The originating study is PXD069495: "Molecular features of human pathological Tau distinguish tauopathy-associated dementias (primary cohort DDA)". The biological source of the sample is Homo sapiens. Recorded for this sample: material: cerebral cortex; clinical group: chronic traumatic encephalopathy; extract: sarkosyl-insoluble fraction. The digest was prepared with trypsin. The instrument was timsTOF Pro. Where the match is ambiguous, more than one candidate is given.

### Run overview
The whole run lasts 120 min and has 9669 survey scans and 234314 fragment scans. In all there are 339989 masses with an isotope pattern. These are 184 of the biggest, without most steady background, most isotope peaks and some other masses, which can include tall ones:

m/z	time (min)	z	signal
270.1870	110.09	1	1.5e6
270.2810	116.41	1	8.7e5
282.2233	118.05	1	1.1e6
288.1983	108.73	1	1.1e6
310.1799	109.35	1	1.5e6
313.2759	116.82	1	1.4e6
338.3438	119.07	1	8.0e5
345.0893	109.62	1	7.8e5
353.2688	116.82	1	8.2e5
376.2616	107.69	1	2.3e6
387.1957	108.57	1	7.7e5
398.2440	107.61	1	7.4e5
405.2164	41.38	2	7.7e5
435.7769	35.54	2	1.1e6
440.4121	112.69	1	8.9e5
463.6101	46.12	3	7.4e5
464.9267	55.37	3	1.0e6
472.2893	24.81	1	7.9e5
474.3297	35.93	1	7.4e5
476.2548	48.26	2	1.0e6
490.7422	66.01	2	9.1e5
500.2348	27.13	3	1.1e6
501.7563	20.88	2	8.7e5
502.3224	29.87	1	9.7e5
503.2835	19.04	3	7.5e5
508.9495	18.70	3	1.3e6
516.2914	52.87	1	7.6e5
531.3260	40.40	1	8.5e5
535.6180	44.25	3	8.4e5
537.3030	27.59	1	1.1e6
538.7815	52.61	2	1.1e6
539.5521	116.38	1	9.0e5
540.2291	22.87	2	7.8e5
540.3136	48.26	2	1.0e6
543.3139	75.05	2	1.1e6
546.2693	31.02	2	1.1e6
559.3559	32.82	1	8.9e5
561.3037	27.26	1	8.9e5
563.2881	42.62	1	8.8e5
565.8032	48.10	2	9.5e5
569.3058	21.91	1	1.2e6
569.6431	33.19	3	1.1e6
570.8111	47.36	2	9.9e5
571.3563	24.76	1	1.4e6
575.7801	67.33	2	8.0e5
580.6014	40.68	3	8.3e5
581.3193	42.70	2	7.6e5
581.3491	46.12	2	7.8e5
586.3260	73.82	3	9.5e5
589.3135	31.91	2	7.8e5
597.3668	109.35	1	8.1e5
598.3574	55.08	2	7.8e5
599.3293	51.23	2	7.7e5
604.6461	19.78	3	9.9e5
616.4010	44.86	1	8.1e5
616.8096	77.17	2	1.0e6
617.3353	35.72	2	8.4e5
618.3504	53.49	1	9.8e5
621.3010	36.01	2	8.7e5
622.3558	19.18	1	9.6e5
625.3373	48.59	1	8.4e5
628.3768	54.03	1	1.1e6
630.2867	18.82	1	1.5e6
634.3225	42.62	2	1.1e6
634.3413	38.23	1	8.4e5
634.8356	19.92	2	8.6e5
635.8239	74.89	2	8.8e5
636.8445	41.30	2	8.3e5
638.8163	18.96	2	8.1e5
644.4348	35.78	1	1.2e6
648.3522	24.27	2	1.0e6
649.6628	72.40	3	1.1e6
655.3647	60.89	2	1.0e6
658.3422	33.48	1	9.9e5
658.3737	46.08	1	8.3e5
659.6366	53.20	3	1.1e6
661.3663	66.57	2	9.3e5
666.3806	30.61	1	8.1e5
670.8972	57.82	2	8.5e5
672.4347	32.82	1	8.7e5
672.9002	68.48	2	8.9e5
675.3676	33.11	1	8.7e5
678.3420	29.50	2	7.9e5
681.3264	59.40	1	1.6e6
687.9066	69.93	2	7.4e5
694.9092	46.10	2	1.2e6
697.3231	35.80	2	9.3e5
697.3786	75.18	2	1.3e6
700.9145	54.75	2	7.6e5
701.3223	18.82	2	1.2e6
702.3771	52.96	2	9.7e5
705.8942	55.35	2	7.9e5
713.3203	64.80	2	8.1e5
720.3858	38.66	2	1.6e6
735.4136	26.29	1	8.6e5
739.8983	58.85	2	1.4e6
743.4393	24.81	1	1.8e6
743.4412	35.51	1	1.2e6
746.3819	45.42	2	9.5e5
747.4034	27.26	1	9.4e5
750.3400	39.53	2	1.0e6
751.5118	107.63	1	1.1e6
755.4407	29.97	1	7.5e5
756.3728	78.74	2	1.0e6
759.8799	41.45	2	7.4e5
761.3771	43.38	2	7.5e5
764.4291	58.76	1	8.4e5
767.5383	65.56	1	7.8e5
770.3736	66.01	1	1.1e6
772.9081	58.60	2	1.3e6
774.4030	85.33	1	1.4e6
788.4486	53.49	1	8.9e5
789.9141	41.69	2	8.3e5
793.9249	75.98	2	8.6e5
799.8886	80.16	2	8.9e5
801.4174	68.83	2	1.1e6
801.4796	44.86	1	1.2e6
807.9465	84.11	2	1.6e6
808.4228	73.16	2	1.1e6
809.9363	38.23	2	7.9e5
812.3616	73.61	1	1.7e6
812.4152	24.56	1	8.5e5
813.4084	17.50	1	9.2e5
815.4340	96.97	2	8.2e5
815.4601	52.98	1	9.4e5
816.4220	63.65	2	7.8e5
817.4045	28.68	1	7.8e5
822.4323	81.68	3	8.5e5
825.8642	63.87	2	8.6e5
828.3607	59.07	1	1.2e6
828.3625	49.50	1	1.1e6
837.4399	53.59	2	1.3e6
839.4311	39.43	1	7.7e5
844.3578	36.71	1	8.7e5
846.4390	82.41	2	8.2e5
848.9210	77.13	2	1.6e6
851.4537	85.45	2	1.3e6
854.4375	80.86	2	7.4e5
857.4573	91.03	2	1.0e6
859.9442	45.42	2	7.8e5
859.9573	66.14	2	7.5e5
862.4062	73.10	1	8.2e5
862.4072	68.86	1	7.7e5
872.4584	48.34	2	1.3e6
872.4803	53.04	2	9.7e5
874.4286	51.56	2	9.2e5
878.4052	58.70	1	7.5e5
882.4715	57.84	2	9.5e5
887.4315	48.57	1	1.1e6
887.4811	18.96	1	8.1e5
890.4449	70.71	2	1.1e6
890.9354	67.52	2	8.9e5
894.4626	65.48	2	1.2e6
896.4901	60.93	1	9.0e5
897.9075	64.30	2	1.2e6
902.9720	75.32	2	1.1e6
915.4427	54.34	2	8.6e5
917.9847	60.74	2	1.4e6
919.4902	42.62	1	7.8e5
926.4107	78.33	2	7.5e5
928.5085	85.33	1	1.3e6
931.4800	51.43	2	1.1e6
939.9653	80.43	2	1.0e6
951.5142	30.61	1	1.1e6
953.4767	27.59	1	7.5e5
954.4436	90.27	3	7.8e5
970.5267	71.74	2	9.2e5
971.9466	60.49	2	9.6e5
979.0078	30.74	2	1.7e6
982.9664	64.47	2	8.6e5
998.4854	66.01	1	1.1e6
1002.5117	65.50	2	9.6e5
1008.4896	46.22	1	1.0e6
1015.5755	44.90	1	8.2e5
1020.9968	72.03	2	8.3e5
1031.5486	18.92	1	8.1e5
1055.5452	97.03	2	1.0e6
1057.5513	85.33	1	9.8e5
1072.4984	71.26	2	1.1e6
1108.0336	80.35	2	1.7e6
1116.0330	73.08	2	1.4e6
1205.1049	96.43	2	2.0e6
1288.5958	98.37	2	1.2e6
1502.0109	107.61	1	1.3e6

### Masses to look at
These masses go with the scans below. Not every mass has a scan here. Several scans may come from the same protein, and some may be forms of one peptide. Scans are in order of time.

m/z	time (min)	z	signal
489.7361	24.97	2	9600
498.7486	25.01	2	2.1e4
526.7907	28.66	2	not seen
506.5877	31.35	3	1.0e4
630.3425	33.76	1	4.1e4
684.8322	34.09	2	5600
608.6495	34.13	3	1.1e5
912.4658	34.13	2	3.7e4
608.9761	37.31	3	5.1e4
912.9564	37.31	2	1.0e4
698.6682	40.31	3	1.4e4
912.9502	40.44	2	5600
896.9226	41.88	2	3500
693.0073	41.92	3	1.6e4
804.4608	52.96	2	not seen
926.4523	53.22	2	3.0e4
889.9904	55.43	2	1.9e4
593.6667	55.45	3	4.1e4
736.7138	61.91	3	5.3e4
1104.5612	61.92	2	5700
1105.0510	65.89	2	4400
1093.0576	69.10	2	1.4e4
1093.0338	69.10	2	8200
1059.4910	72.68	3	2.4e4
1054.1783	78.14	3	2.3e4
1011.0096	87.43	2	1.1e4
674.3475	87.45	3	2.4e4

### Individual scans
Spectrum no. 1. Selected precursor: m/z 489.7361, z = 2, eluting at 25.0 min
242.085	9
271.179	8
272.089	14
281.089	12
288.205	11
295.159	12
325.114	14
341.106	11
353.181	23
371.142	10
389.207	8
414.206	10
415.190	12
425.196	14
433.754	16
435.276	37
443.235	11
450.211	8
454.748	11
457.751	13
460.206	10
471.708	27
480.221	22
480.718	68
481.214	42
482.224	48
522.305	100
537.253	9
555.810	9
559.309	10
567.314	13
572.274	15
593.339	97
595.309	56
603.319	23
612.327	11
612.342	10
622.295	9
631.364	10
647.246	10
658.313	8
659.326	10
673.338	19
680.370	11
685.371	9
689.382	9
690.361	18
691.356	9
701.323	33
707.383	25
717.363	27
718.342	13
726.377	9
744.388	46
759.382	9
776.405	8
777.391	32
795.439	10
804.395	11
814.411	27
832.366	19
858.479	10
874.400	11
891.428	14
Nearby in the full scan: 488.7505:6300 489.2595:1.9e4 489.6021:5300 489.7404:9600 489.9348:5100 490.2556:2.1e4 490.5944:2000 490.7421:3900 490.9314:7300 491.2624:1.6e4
Interpretation: SDS[Dehydrated]NASFLR, tentative, 60%; or SD[Dehydrated]SNASFLR, speculative, 25%; or S[Dehydrated]DSNASFLR, speculative, 5%
From: Ankyrin-2 (ANK2, Q01484)
Matched peaks under the best match: 271.179: y2-NH3 | 272.089: b3 | 288.205: y2 | 435.276: y3 | 481.214: p-NH3(2+) | 522.305: y4 | 593.339: y5 | 689.382: y6-H2O | 690.361: y6-NH3 | 707.383: y6 | 759.382: y7-NH3 | 776.405: y7 | 874.400: y8-NH3 | 891.428: y8

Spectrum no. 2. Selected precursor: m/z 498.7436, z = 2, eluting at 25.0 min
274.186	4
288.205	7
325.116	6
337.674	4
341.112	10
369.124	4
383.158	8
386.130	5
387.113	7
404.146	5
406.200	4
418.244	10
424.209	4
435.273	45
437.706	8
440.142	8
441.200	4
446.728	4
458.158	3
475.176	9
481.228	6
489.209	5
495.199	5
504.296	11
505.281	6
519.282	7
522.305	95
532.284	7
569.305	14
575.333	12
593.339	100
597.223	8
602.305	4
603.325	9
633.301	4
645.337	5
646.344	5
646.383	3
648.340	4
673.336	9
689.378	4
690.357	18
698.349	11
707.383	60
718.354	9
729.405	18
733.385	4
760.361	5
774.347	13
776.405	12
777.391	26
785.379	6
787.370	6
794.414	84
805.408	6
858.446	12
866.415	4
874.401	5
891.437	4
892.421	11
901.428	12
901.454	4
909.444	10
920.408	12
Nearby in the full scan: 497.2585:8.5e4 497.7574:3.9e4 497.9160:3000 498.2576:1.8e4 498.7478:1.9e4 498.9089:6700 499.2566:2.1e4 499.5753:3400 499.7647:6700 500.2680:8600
Interpretation: SDSNASFLR, firm, 99%
From: Ankyrin-2 (ANK2, Q01484)
Matched peaks: 288.205: y2 | 386.130: b4-H2O | 387.113: b4-NH3 | 404.146: b4 | 418.244: y3-NH3 | 435.273: y3 | 458.158: b5-NH3 | 475.176: b5 | 504.296: y4-H2O | 505.281: y4-NH3 | 522.305: y4 | 575.333: y5-H2O | 593.339: y5 | 689.378: y6-H2O | 690.357: y6-NH3 | 707.383: y6 | 776.405: y7-H2O | 777.391: y7-NH3 | 794.414: y7 | 891.437: y8-H2O | 892.421: y8-NH3 | 909.444: y8

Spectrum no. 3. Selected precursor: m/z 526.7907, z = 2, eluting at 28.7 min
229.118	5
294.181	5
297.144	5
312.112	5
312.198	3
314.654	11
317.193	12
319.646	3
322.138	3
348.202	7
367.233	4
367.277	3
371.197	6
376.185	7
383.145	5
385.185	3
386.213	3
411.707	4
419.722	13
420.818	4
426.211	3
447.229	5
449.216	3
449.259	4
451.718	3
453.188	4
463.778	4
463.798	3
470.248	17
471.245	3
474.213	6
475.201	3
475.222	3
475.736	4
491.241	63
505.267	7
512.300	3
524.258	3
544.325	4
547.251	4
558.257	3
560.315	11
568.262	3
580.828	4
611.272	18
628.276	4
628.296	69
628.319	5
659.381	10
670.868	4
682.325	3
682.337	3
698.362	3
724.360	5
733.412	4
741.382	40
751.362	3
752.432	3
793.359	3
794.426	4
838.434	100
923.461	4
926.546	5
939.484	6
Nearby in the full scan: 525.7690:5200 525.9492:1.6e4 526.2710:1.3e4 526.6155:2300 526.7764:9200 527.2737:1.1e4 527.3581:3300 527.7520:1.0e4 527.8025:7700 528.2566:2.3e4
Interpretation: LTPLHC[Propionamide]AAR, firm, 99%
From: Ankyrin-2 (ANK2, Q01484) (or a close relative)
Matched peaks: 294.181: b3-H2O | 312.112: internal HC[Propionamide] | 312.198: b3 | 314.654: y5(2+) | 317.193: y3 | 348.202: internal PLH | 371.197: y6(2+) | 419.722: y7(2+) | 470.248: y8(2+) | 474.213: y4-NH3 | 491.241: y4 | 544.325: b5-H2O | 611.272: y5-NH3 | 628.296: y5 | 724.360: y6-NH3 | 741.382: y6 | 838.434: y7 | 939.484: y8

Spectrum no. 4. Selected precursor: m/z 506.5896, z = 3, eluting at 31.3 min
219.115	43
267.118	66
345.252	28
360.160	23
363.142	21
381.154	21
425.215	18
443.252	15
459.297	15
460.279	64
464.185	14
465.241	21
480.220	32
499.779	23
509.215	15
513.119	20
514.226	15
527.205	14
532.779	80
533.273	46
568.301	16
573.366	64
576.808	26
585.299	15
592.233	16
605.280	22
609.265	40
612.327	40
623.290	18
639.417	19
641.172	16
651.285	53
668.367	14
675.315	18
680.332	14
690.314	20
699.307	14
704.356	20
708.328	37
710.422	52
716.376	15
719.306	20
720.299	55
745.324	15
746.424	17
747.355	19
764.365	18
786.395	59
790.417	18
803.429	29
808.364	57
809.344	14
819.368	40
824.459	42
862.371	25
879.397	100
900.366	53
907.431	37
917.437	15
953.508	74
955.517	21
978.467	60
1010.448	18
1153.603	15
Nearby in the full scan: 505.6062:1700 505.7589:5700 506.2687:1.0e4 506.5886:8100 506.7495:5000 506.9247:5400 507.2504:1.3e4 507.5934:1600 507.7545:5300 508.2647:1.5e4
Interpretation: YMAAQENHIDVVK, firm, 99%
From: Ankyrin-2 (ANK2, Q01484)
Matched peaks: 267.118: a2 | 345.252: y3 | 363.142: internal ENH-H2O | 381.154: internal ENH | 443.252: y4-NH3 | 460.279: y4 | 480.220: internal NHID | 509.215: internal QENH | 532.779: y9-NH3(2+) | 568.301: y10-NH3(2+) | 573.366: y5 | 576.808: y10(2+) | 612.327: y11(2+) | 710.422: y6 | 824.459: y7 | 953.508: y8

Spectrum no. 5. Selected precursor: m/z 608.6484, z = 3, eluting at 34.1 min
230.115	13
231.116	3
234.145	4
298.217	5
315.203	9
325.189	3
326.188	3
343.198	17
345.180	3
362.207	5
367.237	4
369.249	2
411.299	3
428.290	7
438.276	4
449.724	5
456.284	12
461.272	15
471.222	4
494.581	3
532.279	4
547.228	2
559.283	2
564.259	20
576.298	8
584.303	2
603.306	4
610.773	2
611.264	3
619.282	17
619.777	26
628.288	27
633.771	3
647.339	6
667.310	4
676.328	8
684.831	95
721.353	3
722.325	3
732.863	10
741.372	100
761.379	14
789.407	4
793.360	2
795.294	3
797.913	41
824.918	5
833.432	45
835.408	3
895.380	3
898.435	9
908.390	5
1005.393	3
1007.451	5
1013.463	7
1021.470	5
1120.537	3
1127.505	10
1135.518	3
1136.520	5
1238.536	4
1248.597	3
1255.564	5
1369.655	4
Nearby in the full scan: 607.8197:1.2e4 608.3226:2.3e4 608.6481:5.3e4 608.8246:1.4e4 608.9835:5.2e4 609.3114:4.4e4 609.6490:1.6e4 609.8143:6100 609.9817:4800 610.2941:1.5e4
Interpretation: SAALLLQNDHNADVQSK, firm, 99%
From: Ankyrin-2 (ANK2, Q01484)
Matched peaks: 230.115: b3 | 234.145: y2 | 315.203: a4 | 325.189: b4-H2O | 343.198: b4 | 345.180: y3-NH3 | 362.207: y3 | 369.249: internal AALL | 411.299: internal ALLL | 428.290: a5 | 438.276: b5-H2O | 449.724: y8(2+) | 456.284: b5 | 461.272: y4 | 471.222: internal LQND | 532.279: b10(2+) | 564.259: y10(2+) | 576.298: y5 | 619.282: y11-H2O(2+) | 619.777: y11-NH3(2+) | 628.288: y11(2+) | 647.339: y6 | 684.831: y12(2+) | 732.863: y13-NH3(2+) | 741.372: y13(2+) | 761.379: y7 | 789.407: y14-NH3(2+) | 797.913: y14(2+) | 824.918: y15-NH3(2+) | 833.432: y15(2+) | 898.435: y8 | 1013.463: y9 | 1127.505: y10 | 1238.536: y11-NH3 | 1255.564: y11

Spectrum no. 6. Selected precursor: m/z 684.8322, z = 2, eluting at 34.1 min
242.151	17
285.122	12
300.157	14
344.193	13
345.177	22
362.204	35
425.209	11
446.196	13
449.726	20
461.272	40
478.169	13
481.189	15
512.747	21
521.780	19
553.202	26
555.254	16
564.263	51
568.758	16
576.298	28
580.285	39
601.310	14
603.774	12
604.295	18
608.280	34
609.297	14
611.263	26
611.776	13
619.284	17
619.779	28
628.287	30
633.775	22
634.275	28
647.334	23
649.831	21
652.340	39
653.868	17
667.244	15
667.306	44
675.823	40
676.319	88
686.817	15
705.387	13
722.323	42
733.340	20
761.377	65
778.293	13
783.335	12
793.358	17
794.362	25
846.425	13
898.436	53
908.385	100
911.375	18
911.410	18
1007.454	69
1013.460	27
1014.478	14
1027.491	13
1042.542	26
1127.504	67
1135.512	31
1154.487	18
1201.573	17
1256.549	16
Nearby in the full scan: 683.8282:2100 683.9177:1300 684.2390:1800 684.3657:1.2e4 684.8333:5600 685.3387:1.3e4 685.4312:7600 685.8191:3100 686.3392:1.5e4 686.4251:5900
Compared with scan 5, this peptide measures about 455.27 Da lighter. The peaks in common include scan 5's y6, y7, y8, y8(2+), y9, y10, y10(2+) and y11(2+).
Interpretation: LQNDHNADVQSK, firm, 99%
From: Ankyrin-2 (ANK2, Q01484)
Matched peaks: 242.151: b2 | 344.193: y3-H2O | 345.177: y3-NH3 | 362.204: y3 | 449.726: y8(2+) | 461.272: y4 | 555.254: y10-H2O(2+) | 564.263: y10(2+) | 576.298: y5 | 580.285: a5 | 608.280: b5 | 611.776: b11(2+) | 619.284: y11-H2O(2+) | 619.779: y11-NH3(2+) | 628.287: y11(2+) | 647.334: y6 | 675.823: p-H2O(2+) | 676.319: p-NH3(2+) | 722.323: b6 | 761.377: y7 | 793.358: b7 | 898.436: y8 | 908.385: b8 | 1007.454: b9 | 1013.460: y9 | 1127.504: y10 | 1135.512: b10

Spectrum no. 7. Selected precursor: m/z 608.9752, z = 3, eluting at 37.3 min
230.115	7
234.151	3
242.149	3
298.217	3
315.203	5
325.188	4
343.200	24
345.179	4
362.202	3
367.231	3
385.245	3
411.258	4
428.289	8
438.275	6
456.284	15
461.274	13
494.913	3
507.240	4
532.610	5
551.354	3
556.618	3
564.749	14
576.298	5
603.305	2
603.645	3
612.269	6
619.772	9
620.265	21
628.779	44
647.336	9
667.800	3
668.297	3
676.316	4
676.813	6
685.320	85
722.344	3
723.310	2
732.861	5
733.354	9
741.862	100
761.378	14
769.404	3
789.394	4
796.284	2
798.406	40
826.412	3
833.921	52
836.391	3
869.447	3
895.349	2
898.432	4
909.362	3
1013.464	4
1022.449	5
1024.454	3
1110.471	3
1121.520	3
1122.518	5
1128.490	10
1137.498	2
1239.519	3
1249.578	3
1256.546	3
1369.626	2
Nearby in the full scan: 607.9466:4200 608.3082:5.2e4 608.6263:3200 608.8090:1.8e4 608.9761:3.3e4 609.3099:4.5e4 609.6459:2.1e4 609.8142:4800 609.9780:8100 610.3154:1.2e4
Against scan 5, this peptide measures about 0.98 Da heavier. Shared peaks include scan 5's b5, y3, y4, y5, y6, y7, y8 and y9. Moved by the same mass, divided by the ion's charge: that scan's y10 to 1128.490, y10(2+) to 564.749, y11 to 1256.546, y11(2+) to 628.779, y12(2+) to 685.320.
Interpretation: SAALLLQN[Deamidated]DHNADVQSK, firm, 99%
From: Ankyrin-2 (ANK2, Q01484)
Matched peaks: 230.115: b3 | 242.149: internal LQ | 315.203: a4 | 325.188: b4-H2O | 343.200: b4 | 345.179: y3-NH3 | 362.202: y3 | 428.289: a5 | 438.275: b5-H2O | 456.284: b5 | 461.274: y4 | 507.240: y9(2+) | 551.354: b6-H2O | 564.749: y10(2+) | 576.298: y5 | 603.305: p-NH3(3+) | 603.645: p-NH3(3+) 13C | 619.772: y11-H2O(2+) | 620.265: y11-NH3(2+) | 628.779: y11(2+) | 647.336: y6 | 676.316: y12-H2O(2+) | 676.813: y12-NH3(2+) | 685.320: y12(2+) | 732.861: y13-H2O(2+) | 733.354: y13-NH3(2+) | 741.862: y13(2+) | 761.378: y7 | 789.394: y14-H2O(2+) | 798.406: y14(2+) | 833.921: y15(2+) | 869.447: y16(2+) | 898.432: y8 | 1013.464: y9 | 1110.471: y10-H2O | 1128.490: y10 | 1239.519: y11-NH3 | 1256.546: y11 | 1369.626: y12

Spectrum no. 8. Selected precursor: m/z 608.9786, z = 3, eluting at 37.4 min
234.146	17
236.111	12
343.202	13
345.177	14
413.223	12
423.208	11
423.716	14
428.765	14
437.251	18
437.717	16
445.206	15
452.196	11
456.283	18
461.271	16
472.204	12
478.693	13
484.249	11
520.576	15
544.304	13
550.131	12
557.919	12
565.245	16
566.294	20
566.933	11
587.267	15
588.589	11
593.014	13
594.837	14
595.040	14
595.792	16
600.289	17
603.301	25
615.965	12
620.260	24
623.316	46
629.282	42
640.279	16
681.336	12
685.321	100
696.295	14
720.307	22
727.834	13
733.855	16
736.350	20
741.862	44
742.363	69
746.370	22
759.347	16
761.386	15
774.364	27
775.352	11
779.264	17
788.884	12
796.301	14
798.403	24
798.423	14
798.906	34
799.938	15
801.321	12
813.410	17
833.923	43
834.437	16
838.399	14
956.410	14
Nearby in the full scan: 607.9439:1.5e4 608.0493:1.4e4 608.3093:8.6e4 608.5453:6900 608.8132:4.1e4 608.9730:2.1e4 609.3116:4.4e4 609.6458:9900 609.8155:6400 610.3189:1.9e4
Same precursor as scan 7 and at about the same time. Shared peaks include scan 7's b4, b5, y4, y7, y12(2+), y13(2+), y14(2+) and y15(2+).
Interpretation: SAALLLQN[Deamidated]DHNADVQSK, fair, 65%; or SAALLLQ[Deamidated]NDHNADVQSK, speculative, 20%
From: Ankyrin-2 (ANK2, Q01484)
Matched peaks under the best match: 234.146: y2 | 343.202: b4 | 345.177: y3-NH3 | 456.283: b5 | 461.271: y4 | 472.204: internal LQN[Deamidated]D | 603.301: p-NH3(3+) | 620.260: y11-NH3(2+) | 685.321: y12(2+) | 741.862: y13(2+) | 742.363: y13(2+) 13C | 761.386: y7 | 798.403: y14(2+) | 798.906: y14(2+) 13C | 833.923: y15(2+)

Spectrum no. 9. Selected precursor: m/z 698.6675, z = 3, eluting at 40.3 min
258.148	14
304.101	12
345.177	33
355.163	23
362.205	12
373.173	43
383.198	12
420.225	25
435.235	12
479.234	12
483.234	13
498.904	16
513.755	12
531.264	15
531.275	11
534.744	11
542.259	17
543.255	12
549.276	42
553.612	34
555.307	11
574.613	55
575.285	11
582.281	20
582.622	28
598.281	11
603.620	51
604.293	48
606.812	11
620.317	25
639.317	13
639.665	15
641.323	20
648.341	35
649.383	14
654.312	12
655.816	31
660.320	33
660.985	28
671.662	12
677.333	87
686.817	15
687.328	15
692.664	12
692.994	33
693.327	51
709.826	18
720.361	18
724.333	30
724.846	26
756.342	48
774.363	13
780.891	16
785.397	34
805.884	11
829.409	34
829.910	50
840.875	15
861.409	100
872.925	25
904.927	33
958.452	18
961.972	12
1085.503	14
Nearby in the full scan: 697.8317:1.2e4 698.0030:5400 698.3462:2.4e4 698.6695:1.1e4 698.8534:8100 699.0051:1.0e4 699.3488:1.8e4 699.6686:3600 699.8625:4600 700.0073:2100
Interpretation: N[Deamidated]GLSPLHM[Oxidation]AAQGDHVEC[Propionamide]VK, good, 95%
From: Ankyrin-2 (ANK2, Q01484)
Matched peaks: 258.148: a3 | 345.177: a4 | 355.163: b4-H2O | 373.173: b4 | 420.225: y3 | 435.235: internal SPLH | 479.234: y8(2+) | 531.264: y4-H2O | 534.744: y9-NH3(2+) | 543.255: y9(2+) | 549.276: y4 | 603.620: y16(3+) | 648.341: y5 | 660.320: y18(3+) | 677.333: p-CH4SO(3+) | 692.664: p-H2O(3+) | 692.994: p-NH3(3+) | 693.327: p-NH3(3+) 13C | 720.361: b7 | 756.342: y13(2+) | 785.397: y6 | 829.409: y15-CH4SO(2+) | 829.910: y15-CH4SO(2+) 13C | 861.409: y15(2+) | 872.925: y16-CH4SO(2+) | 904.927: y16(2+) | 1085.503: y9

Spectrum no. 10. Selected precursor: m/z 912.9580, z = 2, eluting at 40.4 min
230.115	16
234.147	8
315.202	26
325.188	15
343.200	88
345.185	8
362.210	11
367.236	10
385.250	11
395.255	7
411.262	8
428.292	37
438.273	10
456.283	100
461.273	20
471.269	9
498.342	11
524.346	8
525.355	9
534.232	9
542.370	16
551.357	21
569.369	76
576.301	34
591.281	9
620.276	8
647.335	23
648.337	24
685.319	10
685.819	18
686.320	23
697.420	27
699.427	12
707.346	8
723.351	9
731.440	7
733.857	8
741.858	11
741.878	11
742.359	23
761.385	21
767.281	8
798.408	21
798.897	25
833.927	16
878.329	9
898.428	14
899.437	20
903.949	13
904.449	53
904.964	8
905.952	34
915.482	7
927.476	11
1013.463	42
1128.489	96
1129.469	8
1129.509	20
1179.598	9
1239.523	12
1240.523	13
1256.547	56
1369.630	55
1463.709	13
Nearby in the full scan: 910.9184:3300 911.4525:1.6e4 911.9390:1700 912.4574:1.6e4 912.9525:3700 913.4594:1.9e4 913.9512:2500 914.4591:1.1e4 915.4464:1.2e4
The same neutral mass as scan 7, at another charge, but 3 min later. The peaks in common include that scan's y9, y10, y11, y12, y12(2+), y13(2+), y14(2+) and y15(2+).
Interpretation: SAALLLQN[Deamidated]DHNADVQSK, firm, 99%
From: Ankyrin-2 (ANK2, Q01484)
Matched peaks: 230.115: b3 | 234.147: y2 | 315.202: a4 | 325.188: b4-H2O | 343.200: b4 | 362.210: y3 | 438.273: b5-H2O | 456.283: b5 | 461.273: y4 | 551.357: b6-H2O | 569.369: b6 | 576.301: y5 | 620.276: y11-NH3(2+) | 647.335: y6 | 685.319: y12(2+) | 697.420: b7 | 723.351: b14-H2O(2+) | 741.858: y13(2+) | 761.385: y7 | 798.408: y14(2+) | 833.927: y15(2+) | 898.428: y8 | 903.949: p-H2O(2+) | 904.449: p-NH3(2+) | 927.476: b9 | 1013.463: y9 | 1128.489: y10 | 1239.523: y11-NH3 | 1240.523: y11-NH3 13C | 1256.547: y11 | 1369.630: y12 | 1463.709: b14

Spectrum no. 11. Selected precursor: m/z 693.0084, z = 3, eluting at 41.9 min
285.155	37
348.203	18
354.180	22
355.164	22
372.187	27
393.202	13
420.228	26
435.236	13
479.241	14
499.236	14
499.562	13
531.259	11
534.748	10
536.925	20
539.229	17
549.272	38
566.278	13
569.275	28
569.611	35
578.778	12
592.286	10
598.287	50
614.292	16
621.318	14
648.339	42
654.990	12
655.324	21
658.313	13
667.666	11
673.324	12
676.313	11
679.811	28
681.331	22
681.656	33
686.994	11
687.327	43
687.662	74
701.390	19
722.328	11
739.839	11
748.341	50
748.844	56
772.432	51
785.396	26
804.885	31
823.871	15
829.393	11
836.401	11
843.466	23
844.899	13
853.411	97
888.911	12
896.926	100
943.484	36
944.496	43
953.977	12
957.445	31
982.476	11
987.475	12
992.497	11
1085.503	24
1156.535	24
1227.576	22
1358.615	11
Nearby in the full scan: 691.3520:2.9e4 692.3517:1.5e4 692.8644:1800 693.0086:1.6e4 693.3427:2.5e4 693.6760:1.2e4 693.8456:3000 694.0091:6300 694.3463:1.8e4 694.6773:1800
Relative to scan 9, the neutral mass is about 16.98 Da lighter. Recurring here: scan 9's y3, y4, y5, y6 and y9.
Interpretation: NGLSPLHMAAQGDHVEC[Propionamide]VK, firm, 99%
From: Ankyrin-2 (ANK2, Q01484)
Matched peaks: 285.155: b3 | 348.203: internal PLH | 354.180: b4-H2O | 355.164: b4-NH3 | 372.187: b4 | 393.202: y6(2+) | 420.228: y3 | 435.236: internal SPLH | 479.241: internal PLHM | 531.259: y4-H2O | 549.272: y4 | 578.778: y10(2+) | 598.287: y16(3+) | 614.292: y11(2+) | 621.318: internal PLHMAA | 648.339: y5 | 654.990: y18(3+) | 655.324: y18(3+) 13C | 679.811: y12(2+) | 686.994: p-H2O(3+) | 687.327: p-NH3(3+) | 687.662: p-NH3(3+) 13C | 748.341: y13(2+) | 748.844: y13(2+) 13C | 785.396: y6 | 804.885: y14(2+) | 829.393: b16(2+) | 844.899: y15-NH3(2+) | 853.411: y15(2+) | 896.926: y16(2+) | 957.445: y8 | 992.497: b10 | 1085.503: y9 | 1156.535: y10 | 1227.576: y11 | 1358.615: y12

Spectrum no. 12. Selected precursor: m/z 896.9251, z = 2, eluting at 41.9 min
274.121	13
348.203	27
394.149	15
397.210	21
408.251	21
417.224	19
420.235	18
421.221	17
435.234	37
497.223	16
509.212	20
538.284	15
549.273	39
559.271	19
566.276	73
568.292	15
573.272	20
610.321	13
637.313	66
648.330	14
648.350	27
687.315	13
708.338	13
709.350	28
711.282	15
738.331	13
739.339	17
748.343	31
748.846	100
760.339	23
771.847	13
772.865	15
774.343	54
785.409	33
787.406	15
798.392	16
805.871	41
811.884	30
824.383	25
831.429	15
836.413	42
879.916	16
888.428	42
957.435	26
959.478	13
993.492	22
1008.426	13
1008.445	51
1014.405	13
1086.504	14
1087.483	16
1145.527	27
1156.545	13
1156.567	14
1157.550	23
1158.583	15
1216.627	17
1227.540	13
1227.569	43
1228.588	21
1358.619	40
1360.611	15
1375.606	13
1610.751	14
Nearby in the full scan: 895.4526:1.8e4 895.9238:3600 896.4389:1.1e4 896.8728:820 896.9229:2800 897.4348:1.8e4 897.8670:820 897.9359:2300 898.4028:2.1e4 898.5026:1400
Relative to scan 11, this peptide measures about 284.17 Da lighter. The peaks in common include scan 11's y4, y5, y6, y8, y10, y11, y12 and y13(2+). Moved by the same mass, divided by the ion's charge: scan 11's b10 to 708.338 (b7 here), b16(2+) to 687.315 (b13(2+) here).
Interpretation: SPLHMAAQGDHVEC[Propionamide]VK, firm, 99%
From: Ankyrin-2 (ANK2, Q01484)
Matched peaks: 274.121: internal C[Propionamide]V | 348.203: internal PLH | 417.224: b4-H2O | 420.235: y3 | 435.234: b4 | 538.284: a5 | 549.273: y4 | 566.276: b5 | 573.272: b11(2+) | 637.313: b6 | 648.330: y5 | 687.315: b13(2+) | 708.338: b7 | 739.339: y13-H2O(2+) | 748.343: y13(2+) | 774.343: b14(2+) | 785.409: y6 | 836.413: b8 | 888.428: p-NH3(2+) | 957.435: y8 | 1008.445: b10 | 1145.527: b11 | 1156.545: y10 | 1227.569: y11 | 1358.619: y12

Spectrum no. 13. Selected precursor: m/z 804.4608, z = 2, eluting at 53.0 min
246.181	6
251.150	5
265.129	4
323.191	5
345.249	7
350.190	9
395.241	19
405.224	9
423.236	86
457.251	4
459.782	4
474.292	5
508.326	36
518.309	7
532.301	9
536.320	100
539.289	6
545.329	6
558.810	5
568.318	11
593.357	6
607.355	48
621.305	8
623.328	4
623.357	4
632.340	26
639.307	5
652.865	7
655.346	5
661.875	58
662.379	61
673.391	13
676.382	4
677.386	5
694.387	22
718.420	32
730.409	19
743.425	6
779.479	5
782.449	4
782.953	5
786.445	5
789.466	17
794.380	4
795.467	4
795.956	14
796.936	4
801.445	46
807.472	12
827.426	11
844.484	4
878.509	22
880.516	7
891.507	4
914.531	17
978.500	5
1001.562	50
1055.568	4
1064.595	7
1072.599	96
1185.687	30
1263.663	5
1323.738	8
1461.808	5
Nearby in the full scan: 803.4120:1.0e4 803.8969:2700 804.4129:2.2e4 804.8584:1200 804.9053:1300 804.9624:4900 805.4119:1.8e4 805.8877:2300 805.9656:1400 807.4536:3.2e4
Interpretation: TALHIASLAGQAEVVK, firm, 99%
From: Ankyrin-2 (ANK2, Q01484) (or a close relative)
Matched peaks: 246.181: y2 | 251.150: internal LH | 345.249: y3 | 395.241: a4 | 405.224: b4-H2O | 423.236: b4 | 474.292: y4 | 508.326: a5 | 518.309: b5-H2O | 532.301: b11(2+) | 536.320: b5 | 545.329: y5 | 558.810: b12-H2O(2+) | 607.355: b6 | 623.328: b13-H2O(2+) | 632.340: b13(2+) | 652.865: y13-H2O(2+) | 661.875: y13(2+) | 662.379: y13(2+) 13C | 673.391: y6 | 676.382: b7-H2O | 694.387: b7 | 718.420: y14(2+) | 730.409: y7 | 779.479: a8 | 789.466: b8-H2O | 801.445: y8 | 807.472: b8 | 878.509: b9 | 914.531: y9 | 1001.562: y10 | 1055.568: y11-NH3 | 1072.599: y11 | 1185.687: y12 | 1263.663: b13 | 1461.808: b15

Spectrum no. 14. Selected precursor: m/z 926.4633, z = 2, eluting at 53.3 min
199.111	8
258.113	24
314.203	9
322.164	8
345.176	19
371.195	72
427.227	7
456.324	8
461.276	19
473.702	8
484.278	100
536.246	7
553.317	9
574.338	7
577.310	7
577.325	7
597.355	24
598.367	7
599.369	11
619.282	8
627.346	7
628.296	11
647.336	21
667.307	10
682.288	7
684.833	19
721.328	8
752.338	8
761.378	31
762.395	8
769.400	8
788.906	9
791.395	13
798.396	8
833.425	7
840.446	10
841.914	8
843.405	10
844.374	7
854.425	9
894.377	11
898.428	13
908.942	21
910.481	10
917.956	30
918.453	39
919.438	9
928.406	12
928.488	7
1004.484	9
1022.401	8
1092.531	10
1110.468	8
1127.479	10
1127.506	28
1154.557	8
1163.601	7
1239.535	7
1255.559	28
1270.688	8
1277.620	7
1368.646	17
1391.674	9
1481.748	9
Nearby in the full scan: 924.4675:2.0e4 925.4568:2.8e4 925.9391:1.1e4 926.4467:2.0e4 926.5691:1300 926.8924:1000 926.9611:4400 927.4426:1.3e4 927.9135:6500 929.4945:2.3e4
Relative to scan 5, the neutral mass is about 27.99 Da heavier. Shared peaks include that scan's y6, y7, y8, y10, y11, y11(2+), y12(2+) and y15(2+). Shifted by that mass: scan 5's b4 to 371.195, b5 to 484.278.
Interpretation: [Formyl]-SAALLLQNDHNADVQSK, good, 85%
From: Ankyrin-2 (ANK2, Q01484)
Matched peaks: 258.113: b3 | 345.176: y3-NH3 | 371.195: b4 | 461.276: y4 | 484.278: b5 | 597.355: b6 | 619.282: y11-H2O(2+) | 628.296: y11(2+) | 647.336: y6 | 684.833: y12(2+) | 761.378: y7 | 788.906: y14-H2O(2+) | 833.425: y15(2+) | 898.428: y8 | 917.956: p-NH3(2+) | 918.453: p-NH3(2+) 13C | 1110.468: y10-NH3 | 1127.506: y10 | 1255.559: y11 | 1368.646: y12 | 1391.674: b13 | 1481.748: y13

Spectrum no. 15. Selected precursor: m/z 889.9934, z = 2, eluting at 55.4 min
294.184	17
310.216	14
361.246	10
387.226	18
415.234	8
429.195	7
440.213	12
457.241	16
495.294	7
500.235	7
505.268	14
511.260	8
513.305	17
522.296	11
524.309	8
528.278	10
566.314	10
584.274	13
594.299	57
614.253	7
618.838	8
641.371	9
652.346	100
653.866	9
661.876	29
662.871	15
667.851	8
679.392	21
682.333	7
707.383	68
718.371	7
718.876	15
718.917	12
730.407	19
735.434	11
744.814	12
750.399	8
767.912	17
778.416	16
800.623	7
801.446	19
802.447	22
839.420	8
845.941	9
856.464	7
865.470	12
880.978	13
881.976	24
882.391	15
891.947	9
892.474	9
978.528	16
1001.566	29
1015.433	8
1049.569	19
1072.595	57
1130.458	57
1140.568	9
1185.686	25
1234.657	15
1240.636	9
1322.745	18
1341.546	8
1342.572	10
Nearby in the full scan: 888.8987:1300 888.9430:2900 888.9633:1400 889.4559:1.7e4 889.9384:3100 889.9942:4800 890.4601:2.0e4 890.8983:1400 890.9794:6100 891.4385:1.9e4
Relative to scan 13, the neutral mass is about 171.07 Da heavier. Shared peaks include scan 13's y7, y8, y10, y11, y12 and y13(2+). Shifted by that mass: that scan's b4 to 594.299 (b6 here), b5 to 707.383 (b7 here), b6 to 778.416 (b8 here), b8 to 978.528 (b10 here), b9 to 1049.569 (b11 here).
Interpretation: GNTALHIASLAGQAEVVK, good, 90%
From: Ankyrin-2 (ANK2, Q01484) (or a close relative)
Matched peaks: 440.213: b5-NH3 | 457.241: b5 | 594.299: b6 | 661.876: y13(2+) | 679.392: a7 | 707.383: b7 | 730.407: y7 | 778.416: b8 | 801.446: y8 | 880.978: p-H2O(2+) | 978.528: b10 | 1001.566: y10 | 1049.569: b11 | 1072.595: y11 | 1185.686: y12 | 1234.657: b13 | 1322.745: y13

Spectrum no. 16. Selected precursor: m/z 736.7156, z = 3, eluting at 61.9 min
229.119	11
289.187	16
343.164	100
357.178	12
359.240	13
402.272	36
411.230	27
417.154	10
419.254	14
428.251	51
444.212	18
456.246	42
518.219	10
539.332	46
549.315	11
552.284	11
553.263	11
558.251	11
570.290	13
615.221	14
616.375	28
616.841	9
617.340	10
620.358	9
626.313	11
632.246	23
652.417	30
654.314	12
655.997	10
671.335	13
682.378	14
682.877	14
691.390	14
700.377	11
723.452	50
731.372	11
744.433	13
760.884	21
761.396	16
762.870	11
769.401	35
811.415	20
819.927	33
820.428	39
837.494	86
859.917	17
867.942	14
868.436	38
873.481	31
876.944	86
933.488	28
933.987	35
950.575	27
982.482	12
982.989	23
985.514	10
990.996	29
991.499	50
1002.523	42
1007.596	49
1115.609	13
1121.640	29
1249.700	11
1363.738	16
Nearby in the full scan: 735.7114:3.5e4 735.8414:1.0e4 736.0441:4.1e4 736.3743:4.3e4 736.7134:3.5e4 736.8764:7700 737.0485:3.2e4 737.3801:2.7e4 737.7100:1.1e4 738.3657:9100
Interpretation: GGIDINTC[Propionamide]NQNGLNALHLAAK, firm, 99%
From: Ankyrin-2 (ANK2, Q01484)
Matched peaks: 229.119: internal ID | 289.187: y3 | 343.164: b4 | 402.272: y4 | 417.154: internal C[Propionamide]NQ | 419.254: y8(2+) | 428.251: a5 | 444.212: internal DINT | 456.246: b5 | 539.332: y5 | 552.284: b6-H2O | 553.263: b6-NH3 | 570.290: b6 | 616.841: y12-NH3(2+) | 617.340: y12-NH3(2+) 13C | 652.417: y6 | 654.314: b7-NH3 | 671.335: b7 | 682.378: y13(2+) | 682.877: y13(2+) 13C | 723.452: y7 | 760.884: y14-NH3(2+) | 769.401: y14(2+) | 811.415: y15-NH3(2+) | 819.927: y15(2+) | 820.428: y15(2+) 13C | 837.494: y8 | 867.942: y16-H2O(2+) | 868.436: y16-NH3(2+) | 876.944: y16(2+) | 933.488: y17(2+) | 933.987: y17(2+) 13C | 950.575: y9 | 982.482: y18-NH3(2+) | 982.989: y18-NH3(2+) 13C | 990.996: y18(2+) | 991.499: y18(2+) 13C | 1007.596: y10 | 1121.640: y11 | 1249.700: y12 | 1363.738: y13
Probably mixed in: ENLLEEQGSIALR, 2+, precursor 736.39. Ions: 357.178: b3 | 359.240: y3 | 616.375: y6 | 744.433: y7 | 873.481: y8 | 1002.523: y9 | 1115.609: y10

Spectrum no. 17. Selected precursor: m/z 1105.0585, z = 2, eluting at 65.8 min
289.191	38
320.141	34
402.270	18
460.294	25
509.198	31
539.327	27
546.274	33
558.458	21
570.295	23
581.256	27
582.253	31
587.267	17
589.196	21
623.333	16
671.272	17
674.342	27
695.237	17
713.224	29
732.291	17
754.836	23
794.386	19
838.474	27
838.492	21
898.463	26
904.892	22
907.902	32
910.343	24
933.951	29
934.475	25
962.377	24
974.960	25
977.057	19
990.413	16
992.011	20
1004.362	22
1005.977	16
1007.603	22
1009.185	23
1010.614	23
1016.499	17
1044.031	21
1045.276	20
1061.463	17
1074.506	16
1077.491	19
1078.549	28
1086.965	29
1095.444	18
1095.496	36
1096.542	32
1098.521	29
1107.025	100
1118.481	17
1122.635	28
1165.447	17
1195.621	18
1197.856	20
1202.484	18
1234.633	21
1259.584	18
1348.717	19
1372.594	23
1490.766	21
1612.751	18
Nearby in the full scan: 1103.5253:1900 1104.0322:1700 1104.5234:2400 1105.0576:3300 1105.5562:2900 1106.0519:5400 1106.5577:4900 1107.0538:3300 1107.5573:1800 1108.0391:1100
Against scan 16, the neutral mass is about 0.98 Da heavier. Recurring here: scan 16's b6, y3, y4, y5 and y10. Moved by the same mass: scan 16's y11 to 1122.635.
Interpretation: GGIDINTC[Propionamide]NQN[Deamidated]GLNALHLAAK, fair, 65%
From: Ankyrin-2 (ANK2, Q01484), if the peptide is right
Matched peaks: 289.191: y3 | 402.270: y4 | 539.327: y5 | 570.295: b6 | 674.342: y13-NH3(2+) | 1007.603: y10 | 1096.542: p-NH3(2+) | 1122.635: y11 | 1372.594: b13

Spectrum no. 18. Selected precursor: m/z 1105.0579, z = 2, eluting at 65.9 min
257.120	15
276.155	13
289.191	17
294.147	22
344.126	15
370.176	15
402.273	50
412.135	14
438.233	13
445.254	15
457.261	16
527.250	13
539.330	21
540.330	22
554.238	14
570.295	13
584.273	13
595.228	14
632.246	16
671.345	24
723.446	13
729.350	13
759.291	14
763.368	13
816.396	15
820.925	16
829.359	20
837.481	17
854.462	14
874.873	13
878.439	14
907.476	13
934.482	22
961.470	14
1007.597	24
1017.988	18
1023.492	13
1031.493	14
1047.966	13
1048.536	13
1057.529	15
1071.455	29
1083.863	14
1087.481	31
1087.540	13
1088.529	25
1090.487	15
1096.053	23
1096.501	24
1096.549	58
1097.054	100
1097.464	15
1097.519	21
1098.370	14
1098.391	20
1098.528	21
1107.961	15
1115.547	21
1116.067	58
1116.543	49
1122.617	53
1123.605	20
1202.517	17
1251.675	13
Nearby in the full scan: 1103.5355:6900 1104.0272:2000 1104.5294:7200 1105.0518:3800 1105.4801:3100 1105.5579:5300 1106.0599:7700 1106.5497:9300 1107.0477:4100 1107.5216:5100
Against scan 16, the neutral mass is about 0.98 Da heavier. Recurring here: scan 16's b6, b7, y3, y4, y5, y7, y8 and y10. Shifted by that mass: scan 16's y11 to 1122.617.
Interpretation: GGIDINTC[Propionamide]NQN[Deamidated]GLNALHLAAK, fair, 75%
From: Ankyrin-2 (ANK2, Q01484), if the peptide is right
Matched peaks: 289.191: y3 | 402.273: y4 | 438.233: b5-H2O | 539.330: y5 | 570.295: b6 | 671.345: b7 | 723.446: y7 | 837.481: y8 | 1007.597: y10 | 1023.492: b20-NH3(2+) | 1087.481: b10 | 1096.053: p-H2O(2+) | 1096.549: p-NH3(2+) | 1097.054: p-NH3(2+) 13C | 1122.617: y11 | 1202.517: b11

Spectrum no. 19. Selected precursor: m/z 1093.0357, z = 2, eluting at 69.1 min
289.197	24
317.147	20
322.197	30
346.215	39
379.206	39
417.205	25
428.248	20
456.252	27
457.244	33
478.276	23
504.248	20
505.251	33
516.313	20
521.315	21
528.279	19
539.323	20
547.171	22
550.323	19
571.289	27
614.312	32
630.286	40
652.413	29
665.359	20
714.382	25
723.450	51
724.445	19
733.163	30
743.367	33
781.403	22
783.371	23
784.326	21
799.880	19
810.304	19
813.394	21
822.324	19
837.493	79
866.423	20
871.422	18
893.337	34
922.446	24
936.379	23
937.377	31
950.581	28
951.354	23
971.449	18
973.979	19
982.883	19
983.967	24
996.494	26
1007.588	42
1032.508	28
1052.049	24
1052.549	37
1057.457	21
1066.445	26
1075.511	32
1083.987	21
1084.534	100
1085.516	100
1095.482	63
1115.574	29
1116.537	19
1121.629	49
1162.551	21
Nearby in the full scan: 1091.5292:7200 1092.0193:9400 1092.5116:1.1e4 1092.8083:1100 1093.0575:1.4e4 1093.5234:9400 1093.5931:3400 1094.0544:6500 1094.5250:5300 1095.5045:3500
Compared with scan 16, the neutral mass is about 23.07 Da lighter. Shared peaks include scan 16's b5, y5, y6, y7, y8, y9, y10 and y11.
Interpretation: GGIDINTC[Trioxidation]NQNGLNALHLAAK, fair, 80%
From: Ankyrin-2 (ANK2, Q01484), if the peptide is right
Matched peaks: 428.248: a5 | 456.252: b5 | 539.323: y5 | 652.413: y6 | 723.450: y7 | 799.880: y15-NH3(2+) | 822.324: b8 | 837.493: y8 | 936.379: b9 | 950.581: y9 | 1007.588: y10 | 1084.534: p-NH3(2+) | 1121.629: y11

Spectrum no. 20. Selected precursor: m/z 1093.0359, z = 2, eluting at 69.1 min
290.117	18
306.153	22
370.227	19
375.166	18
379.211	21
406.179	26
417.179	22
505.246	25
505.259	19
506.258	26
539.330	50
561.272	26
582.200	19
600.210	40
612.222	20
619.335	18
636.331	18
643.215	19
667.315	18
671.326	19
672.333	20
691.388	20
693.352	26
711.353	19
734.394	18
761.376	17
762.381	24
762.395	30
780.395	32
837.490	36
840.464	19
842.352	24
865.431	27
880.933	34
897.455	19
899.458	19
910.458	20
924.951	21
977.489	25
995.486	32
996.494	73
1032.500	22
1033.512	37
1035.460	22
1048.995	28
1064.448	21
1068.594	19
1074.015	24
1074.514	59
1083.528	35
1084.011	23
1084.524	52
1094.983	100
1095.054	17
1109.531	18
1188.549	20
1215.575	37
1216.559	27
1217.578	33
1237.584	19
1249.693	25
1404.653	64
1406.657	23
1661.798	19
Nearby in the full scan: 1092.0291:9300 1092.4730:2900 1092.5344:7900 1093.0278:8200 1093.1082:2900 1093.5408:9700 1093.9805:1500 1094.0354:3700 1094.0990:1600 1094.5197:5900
Interpretation: GGIDINTC[Trioxidation]NQNGLNALHLAAK, speculative, 30%
From: Ankyrin-2 (ANK2, Q01484), if the peptide is right
Matched peaks: 539.330: y5 | 671.326: b7 | 837.490: y8 | 865.431: y16(2+) | 1064.448: b10 | 1084.011: p-H2O(2+) | 1084.524: p-NH3(2+) | 1249.693: y12

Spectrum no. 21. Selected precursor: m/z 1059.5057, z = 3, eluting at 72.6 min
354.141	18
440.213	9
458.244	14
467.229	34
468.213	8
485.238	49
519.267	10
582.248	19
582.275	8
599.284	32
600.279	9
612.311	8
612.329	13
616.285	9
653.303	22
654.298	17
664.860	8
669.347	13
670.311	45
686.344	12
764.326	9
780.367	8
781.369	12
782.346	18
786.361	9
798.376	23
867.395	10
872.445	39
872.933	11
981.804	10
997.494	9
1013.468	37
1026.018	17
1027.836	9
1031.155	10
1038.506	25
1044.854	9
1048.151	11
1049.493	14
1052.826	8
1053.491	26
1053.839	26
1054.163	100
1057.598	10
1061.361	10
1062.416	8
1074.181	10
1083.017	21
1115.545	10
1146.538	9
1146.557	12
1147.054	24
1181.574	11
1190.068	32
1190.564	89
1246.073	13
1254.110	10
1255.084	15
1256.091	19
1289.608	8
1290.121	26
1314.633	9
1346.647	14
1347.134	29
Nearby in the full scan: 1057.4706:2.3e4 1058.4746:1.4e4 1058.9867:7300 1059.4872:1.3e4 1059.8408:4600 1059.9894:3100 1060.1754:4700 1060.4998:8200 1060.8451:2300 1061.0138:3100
Interpretation: EGANINAQSQN[Deamidated]GFTPLYM[Oxidation]AAQENHIDVVK, fair, 70%
From: Ankyrin-2 (ANK2, Q01484), if the peptide is right
Matched peaks: 354.141: b4-H2O | 467.229: b5-H2O | 468.213: b5-NH3 | 485.238: b5 | 582.248: b6-NH3 | 599.284: b6 | 612.329: y11(2+) | 670.311: b7 | 780.367: b8-H2O | 798.376: b8 | 867.395: b9-H2O | 872.445: y15(2+) | 1013.468: b10 | 1053.491: p-H2O(3+) | 1053.839: p-NH3(3+) | 1146.557: y20(2+) | 1147.054: y20(2+) 13C | 1181.574: y21-NH3(2+) | 1190.068: y21(2+) | 1190.564: y21(2+) 13C | 1254.110: y22(2+) | 1289.608: y23(2+) | 1346.647: y24(2+)

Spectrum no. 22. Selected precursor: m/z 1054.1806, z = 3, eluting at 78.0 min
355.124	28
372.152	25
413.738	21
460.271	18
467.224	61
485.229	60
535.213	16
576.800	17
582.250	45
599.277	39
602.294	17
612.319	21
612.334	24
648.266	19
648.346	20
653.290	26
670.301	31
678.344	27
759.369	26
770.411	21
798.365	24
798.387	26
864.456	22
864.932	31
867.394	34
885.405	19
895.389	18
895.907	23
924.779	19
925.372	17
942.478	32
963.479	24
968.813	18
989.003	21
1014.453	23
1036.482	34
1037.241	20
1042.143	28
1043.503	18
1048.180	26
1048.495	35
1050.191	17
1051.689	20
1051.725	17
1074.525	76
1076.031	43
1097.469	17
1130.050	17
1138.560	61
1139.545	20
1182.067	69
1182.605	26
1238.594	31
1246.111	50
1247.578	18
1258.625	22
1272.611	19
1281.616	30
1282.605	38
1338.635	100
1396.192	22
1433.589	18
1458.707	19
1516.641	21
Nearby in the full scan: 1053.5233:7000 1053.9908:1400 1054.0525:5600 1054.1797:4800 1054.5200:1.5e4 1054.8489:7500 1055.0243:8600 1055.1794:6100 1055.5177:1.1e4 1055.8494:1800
Against scan 4, the neutral mass is about 1642.77 Da heavier. Recurring here: that scan's y4, y10(2+) and y11(2+).
Interpretation: EGANINAQSQN[Deamidated]GFTPLYMAAQENHIDVVK, fair, 70%; or EGANINAQSQNGFTPLYMAAQEN[Deamidated]HIDVVK, speculative, 5%
From: Ankyrin-2 (ANK2, Q01484), if the peptide is right
Matched peaks under the best match: 355.124: b4-NH3 | 372.152: b4 | 460.271: y4 | 467.224: b5-H2O | 485.229: b5 | 576.800: y10(2+) | 582.250: b6-NH3 | 599.277: b6 | 612.319: y11(2+) | 653.290: b7-NH3 | 759.369: y13(2+) | 798.365: b8 | 864.456: y15(2+) | 867.394: b9-H2O | 885.405: b9 | 1048.180: p-H2O(3+) | 1048.495: p-NH3(3+) | 1074.525: y19(2+) | 1130.050: y20-NH3(2+) | 1138.560: y20(2+) | 1182.067: y21(2+) | 1246.111: y22(2+) | 1272.611: y23-H2O(2+) | 1281.616: y23(2+) | 1338.635: y24(2+)

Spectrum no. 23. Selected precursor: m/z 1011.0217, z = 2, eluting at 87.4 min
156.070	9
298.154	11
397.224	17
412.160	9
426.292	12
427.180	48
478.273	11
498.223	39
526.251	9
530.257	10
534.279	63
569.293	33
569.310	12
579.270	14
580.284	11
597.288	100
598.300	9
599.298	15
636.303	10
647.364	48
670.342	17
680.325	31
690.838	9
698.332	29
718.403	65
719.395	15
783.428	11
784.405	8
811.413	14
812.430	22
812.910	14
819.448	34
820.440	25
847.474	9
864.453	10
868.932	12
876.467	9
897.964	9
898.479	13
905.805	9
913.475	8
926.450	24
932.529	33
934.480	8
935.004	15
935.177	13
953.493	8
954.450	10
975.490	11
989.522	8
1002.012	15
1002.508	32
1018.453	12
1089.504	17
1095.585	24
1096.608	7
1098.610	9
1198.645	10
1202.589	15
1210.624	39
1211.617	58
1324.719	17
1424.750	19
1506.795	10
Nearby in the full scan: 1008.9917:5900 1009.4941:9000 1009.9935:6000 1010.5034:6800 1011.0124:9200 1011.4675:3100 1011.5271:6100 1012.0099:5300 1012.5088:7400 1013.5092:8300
Interpretation: APVDDVTLDYLTALHVAAH, firm, 99%
From: Ankyrin-2 (ANK2, Q01484)
Matched peaks: 298.154: y3 | 397.224: y4 | 427.180: internal PVDD | 498.223: b5 | 526.251: internal PVDDV | 534.279: y5 | 569.293: a6 | 579.270: b6-H2O | 597.288: b6 | 647.364: y6 | 670.342: a7 | 680.325: b7-H2O | 698.332: b7 | 718.403: y7 | 783.428: a8 | 811.413: b8 | 812.910: b15(2+) | 819.448: y8 | 897.964: b17(2+) | 926.450: b9 | 932.529: y9 | 975.490: y18(2+) | 1002.012: p-H2O(2+) | 1002.508: p-NH3(2+) | 1089.504: b10 | 1095.585: y10 | 1202.589: b11 | 1210.624: y11 | 1211.617: y11 13C | 1424.750: y13

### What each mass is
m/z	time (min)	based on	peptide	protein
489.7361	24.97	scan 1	SDS[Dehydrated]NASFLR (site uncertain)	ANK2
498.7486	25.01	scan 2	SDSNASFLR	ANK2
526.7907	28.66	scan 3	LTPLHC[Propionamide]AAR	ANK2 (or a close relative)
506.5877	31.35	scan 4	YMAAQENHIDVVK	ANK2
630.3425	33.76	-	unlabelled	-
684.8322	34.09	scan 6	LQNDHNADVQSK	ANK2
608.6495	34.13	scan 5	SAALLLQNDHNADVQSK	ANK2
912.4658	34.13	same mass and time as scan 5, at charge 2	SAALLLQNDHNADVQSK	ANK2
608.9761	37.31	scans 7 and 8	SAALLLQN[Deamidated]DHNADVQSK	ANK2
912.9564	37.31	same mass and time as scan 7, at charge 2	SAALLLQN[Deamidated]DHNADVQSK	ANK2
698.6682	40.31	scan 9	N[Deamidated]GLSPLHM[Oxidation]AAQGDHVEC[Propionamide]VK	ANK2
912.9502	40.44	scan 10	SAALLLQN[Deamidated]DHNADVQSK	ANK2
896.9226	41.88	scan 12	SPLHMAAQGDHVEC[Propionamide]VK	ANK2
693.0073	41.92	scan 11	NGLSPLHMAAQGDHVEC[Propionamide]VK	ANK2
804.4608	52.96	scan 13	TALHIASLAGQAEVVK	ANK2 (or a close relative)
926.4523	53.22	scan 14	[Formyl]-SAALLLQNDHNADVQSK	ANK2
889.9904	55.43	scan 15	GNTALHIASLAGQAEVVK	ANK2 (or a close relative)
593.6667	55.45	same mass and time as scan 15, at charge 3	GNTALHIASLAGQAEVVK	ANK2 (or a close relative)
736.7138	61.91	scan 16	GGIDINTC[Propionamide]NQNGLNALHLAAK	ANK2
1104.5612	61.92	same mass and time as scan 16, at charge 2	GGIDINTC[Propionamide]NQNGLNALHLAAK	ANK2
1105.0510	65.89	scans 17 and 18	GGIDINTC[Propionamide]NQN[Deamidated]GLNALHLAAK (uncertain)	ANK2, if the peptide is right
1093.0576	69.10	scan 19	GGIDINTC[Trioxidation]NQNGLNALHLAAK (uncertain)	ANK2, if the peptide is right
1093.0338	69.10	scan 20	GGIDINTC[Trioxidation]NQNGLNALHLAAK (only a guess)	ANK2, if the peptide is right
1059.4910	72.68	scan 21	EGANINAQSQN[Deamidated]GFTPLYM[Oxidation]AAQENHIDVVK (uncertain)	ANK2, if the peptide is right
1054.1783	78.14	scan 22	EGANINAQSQN[Deamidated]GFTPLYMAAQENHIDVVK (uncertain)	ANK2, if the peptide is right
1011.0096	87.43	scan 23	APVDDVTLDYLTALHVAAH	ANK2
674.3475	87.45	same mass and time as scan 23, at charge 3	APVDDVTLDYLTALHVAAH	ANK2

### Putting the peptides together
- Scans 1, 2, 3, 4, 5, 6, 7, 8, 9, 10, 11, 12, 13, 14, 15, 16 and 23: 11 peptides of Ankyrin-2 (ANK2, Q01484). These scans cover residues 29-37, 53-73, 97-114, 135-147, 207-223, 300-308, 331-349 and 356-374 of its 3957 residues. 3 of the peptides could also come from a close relative. Scans 17, 18, 19, 20, 21 and 22 may belong here too.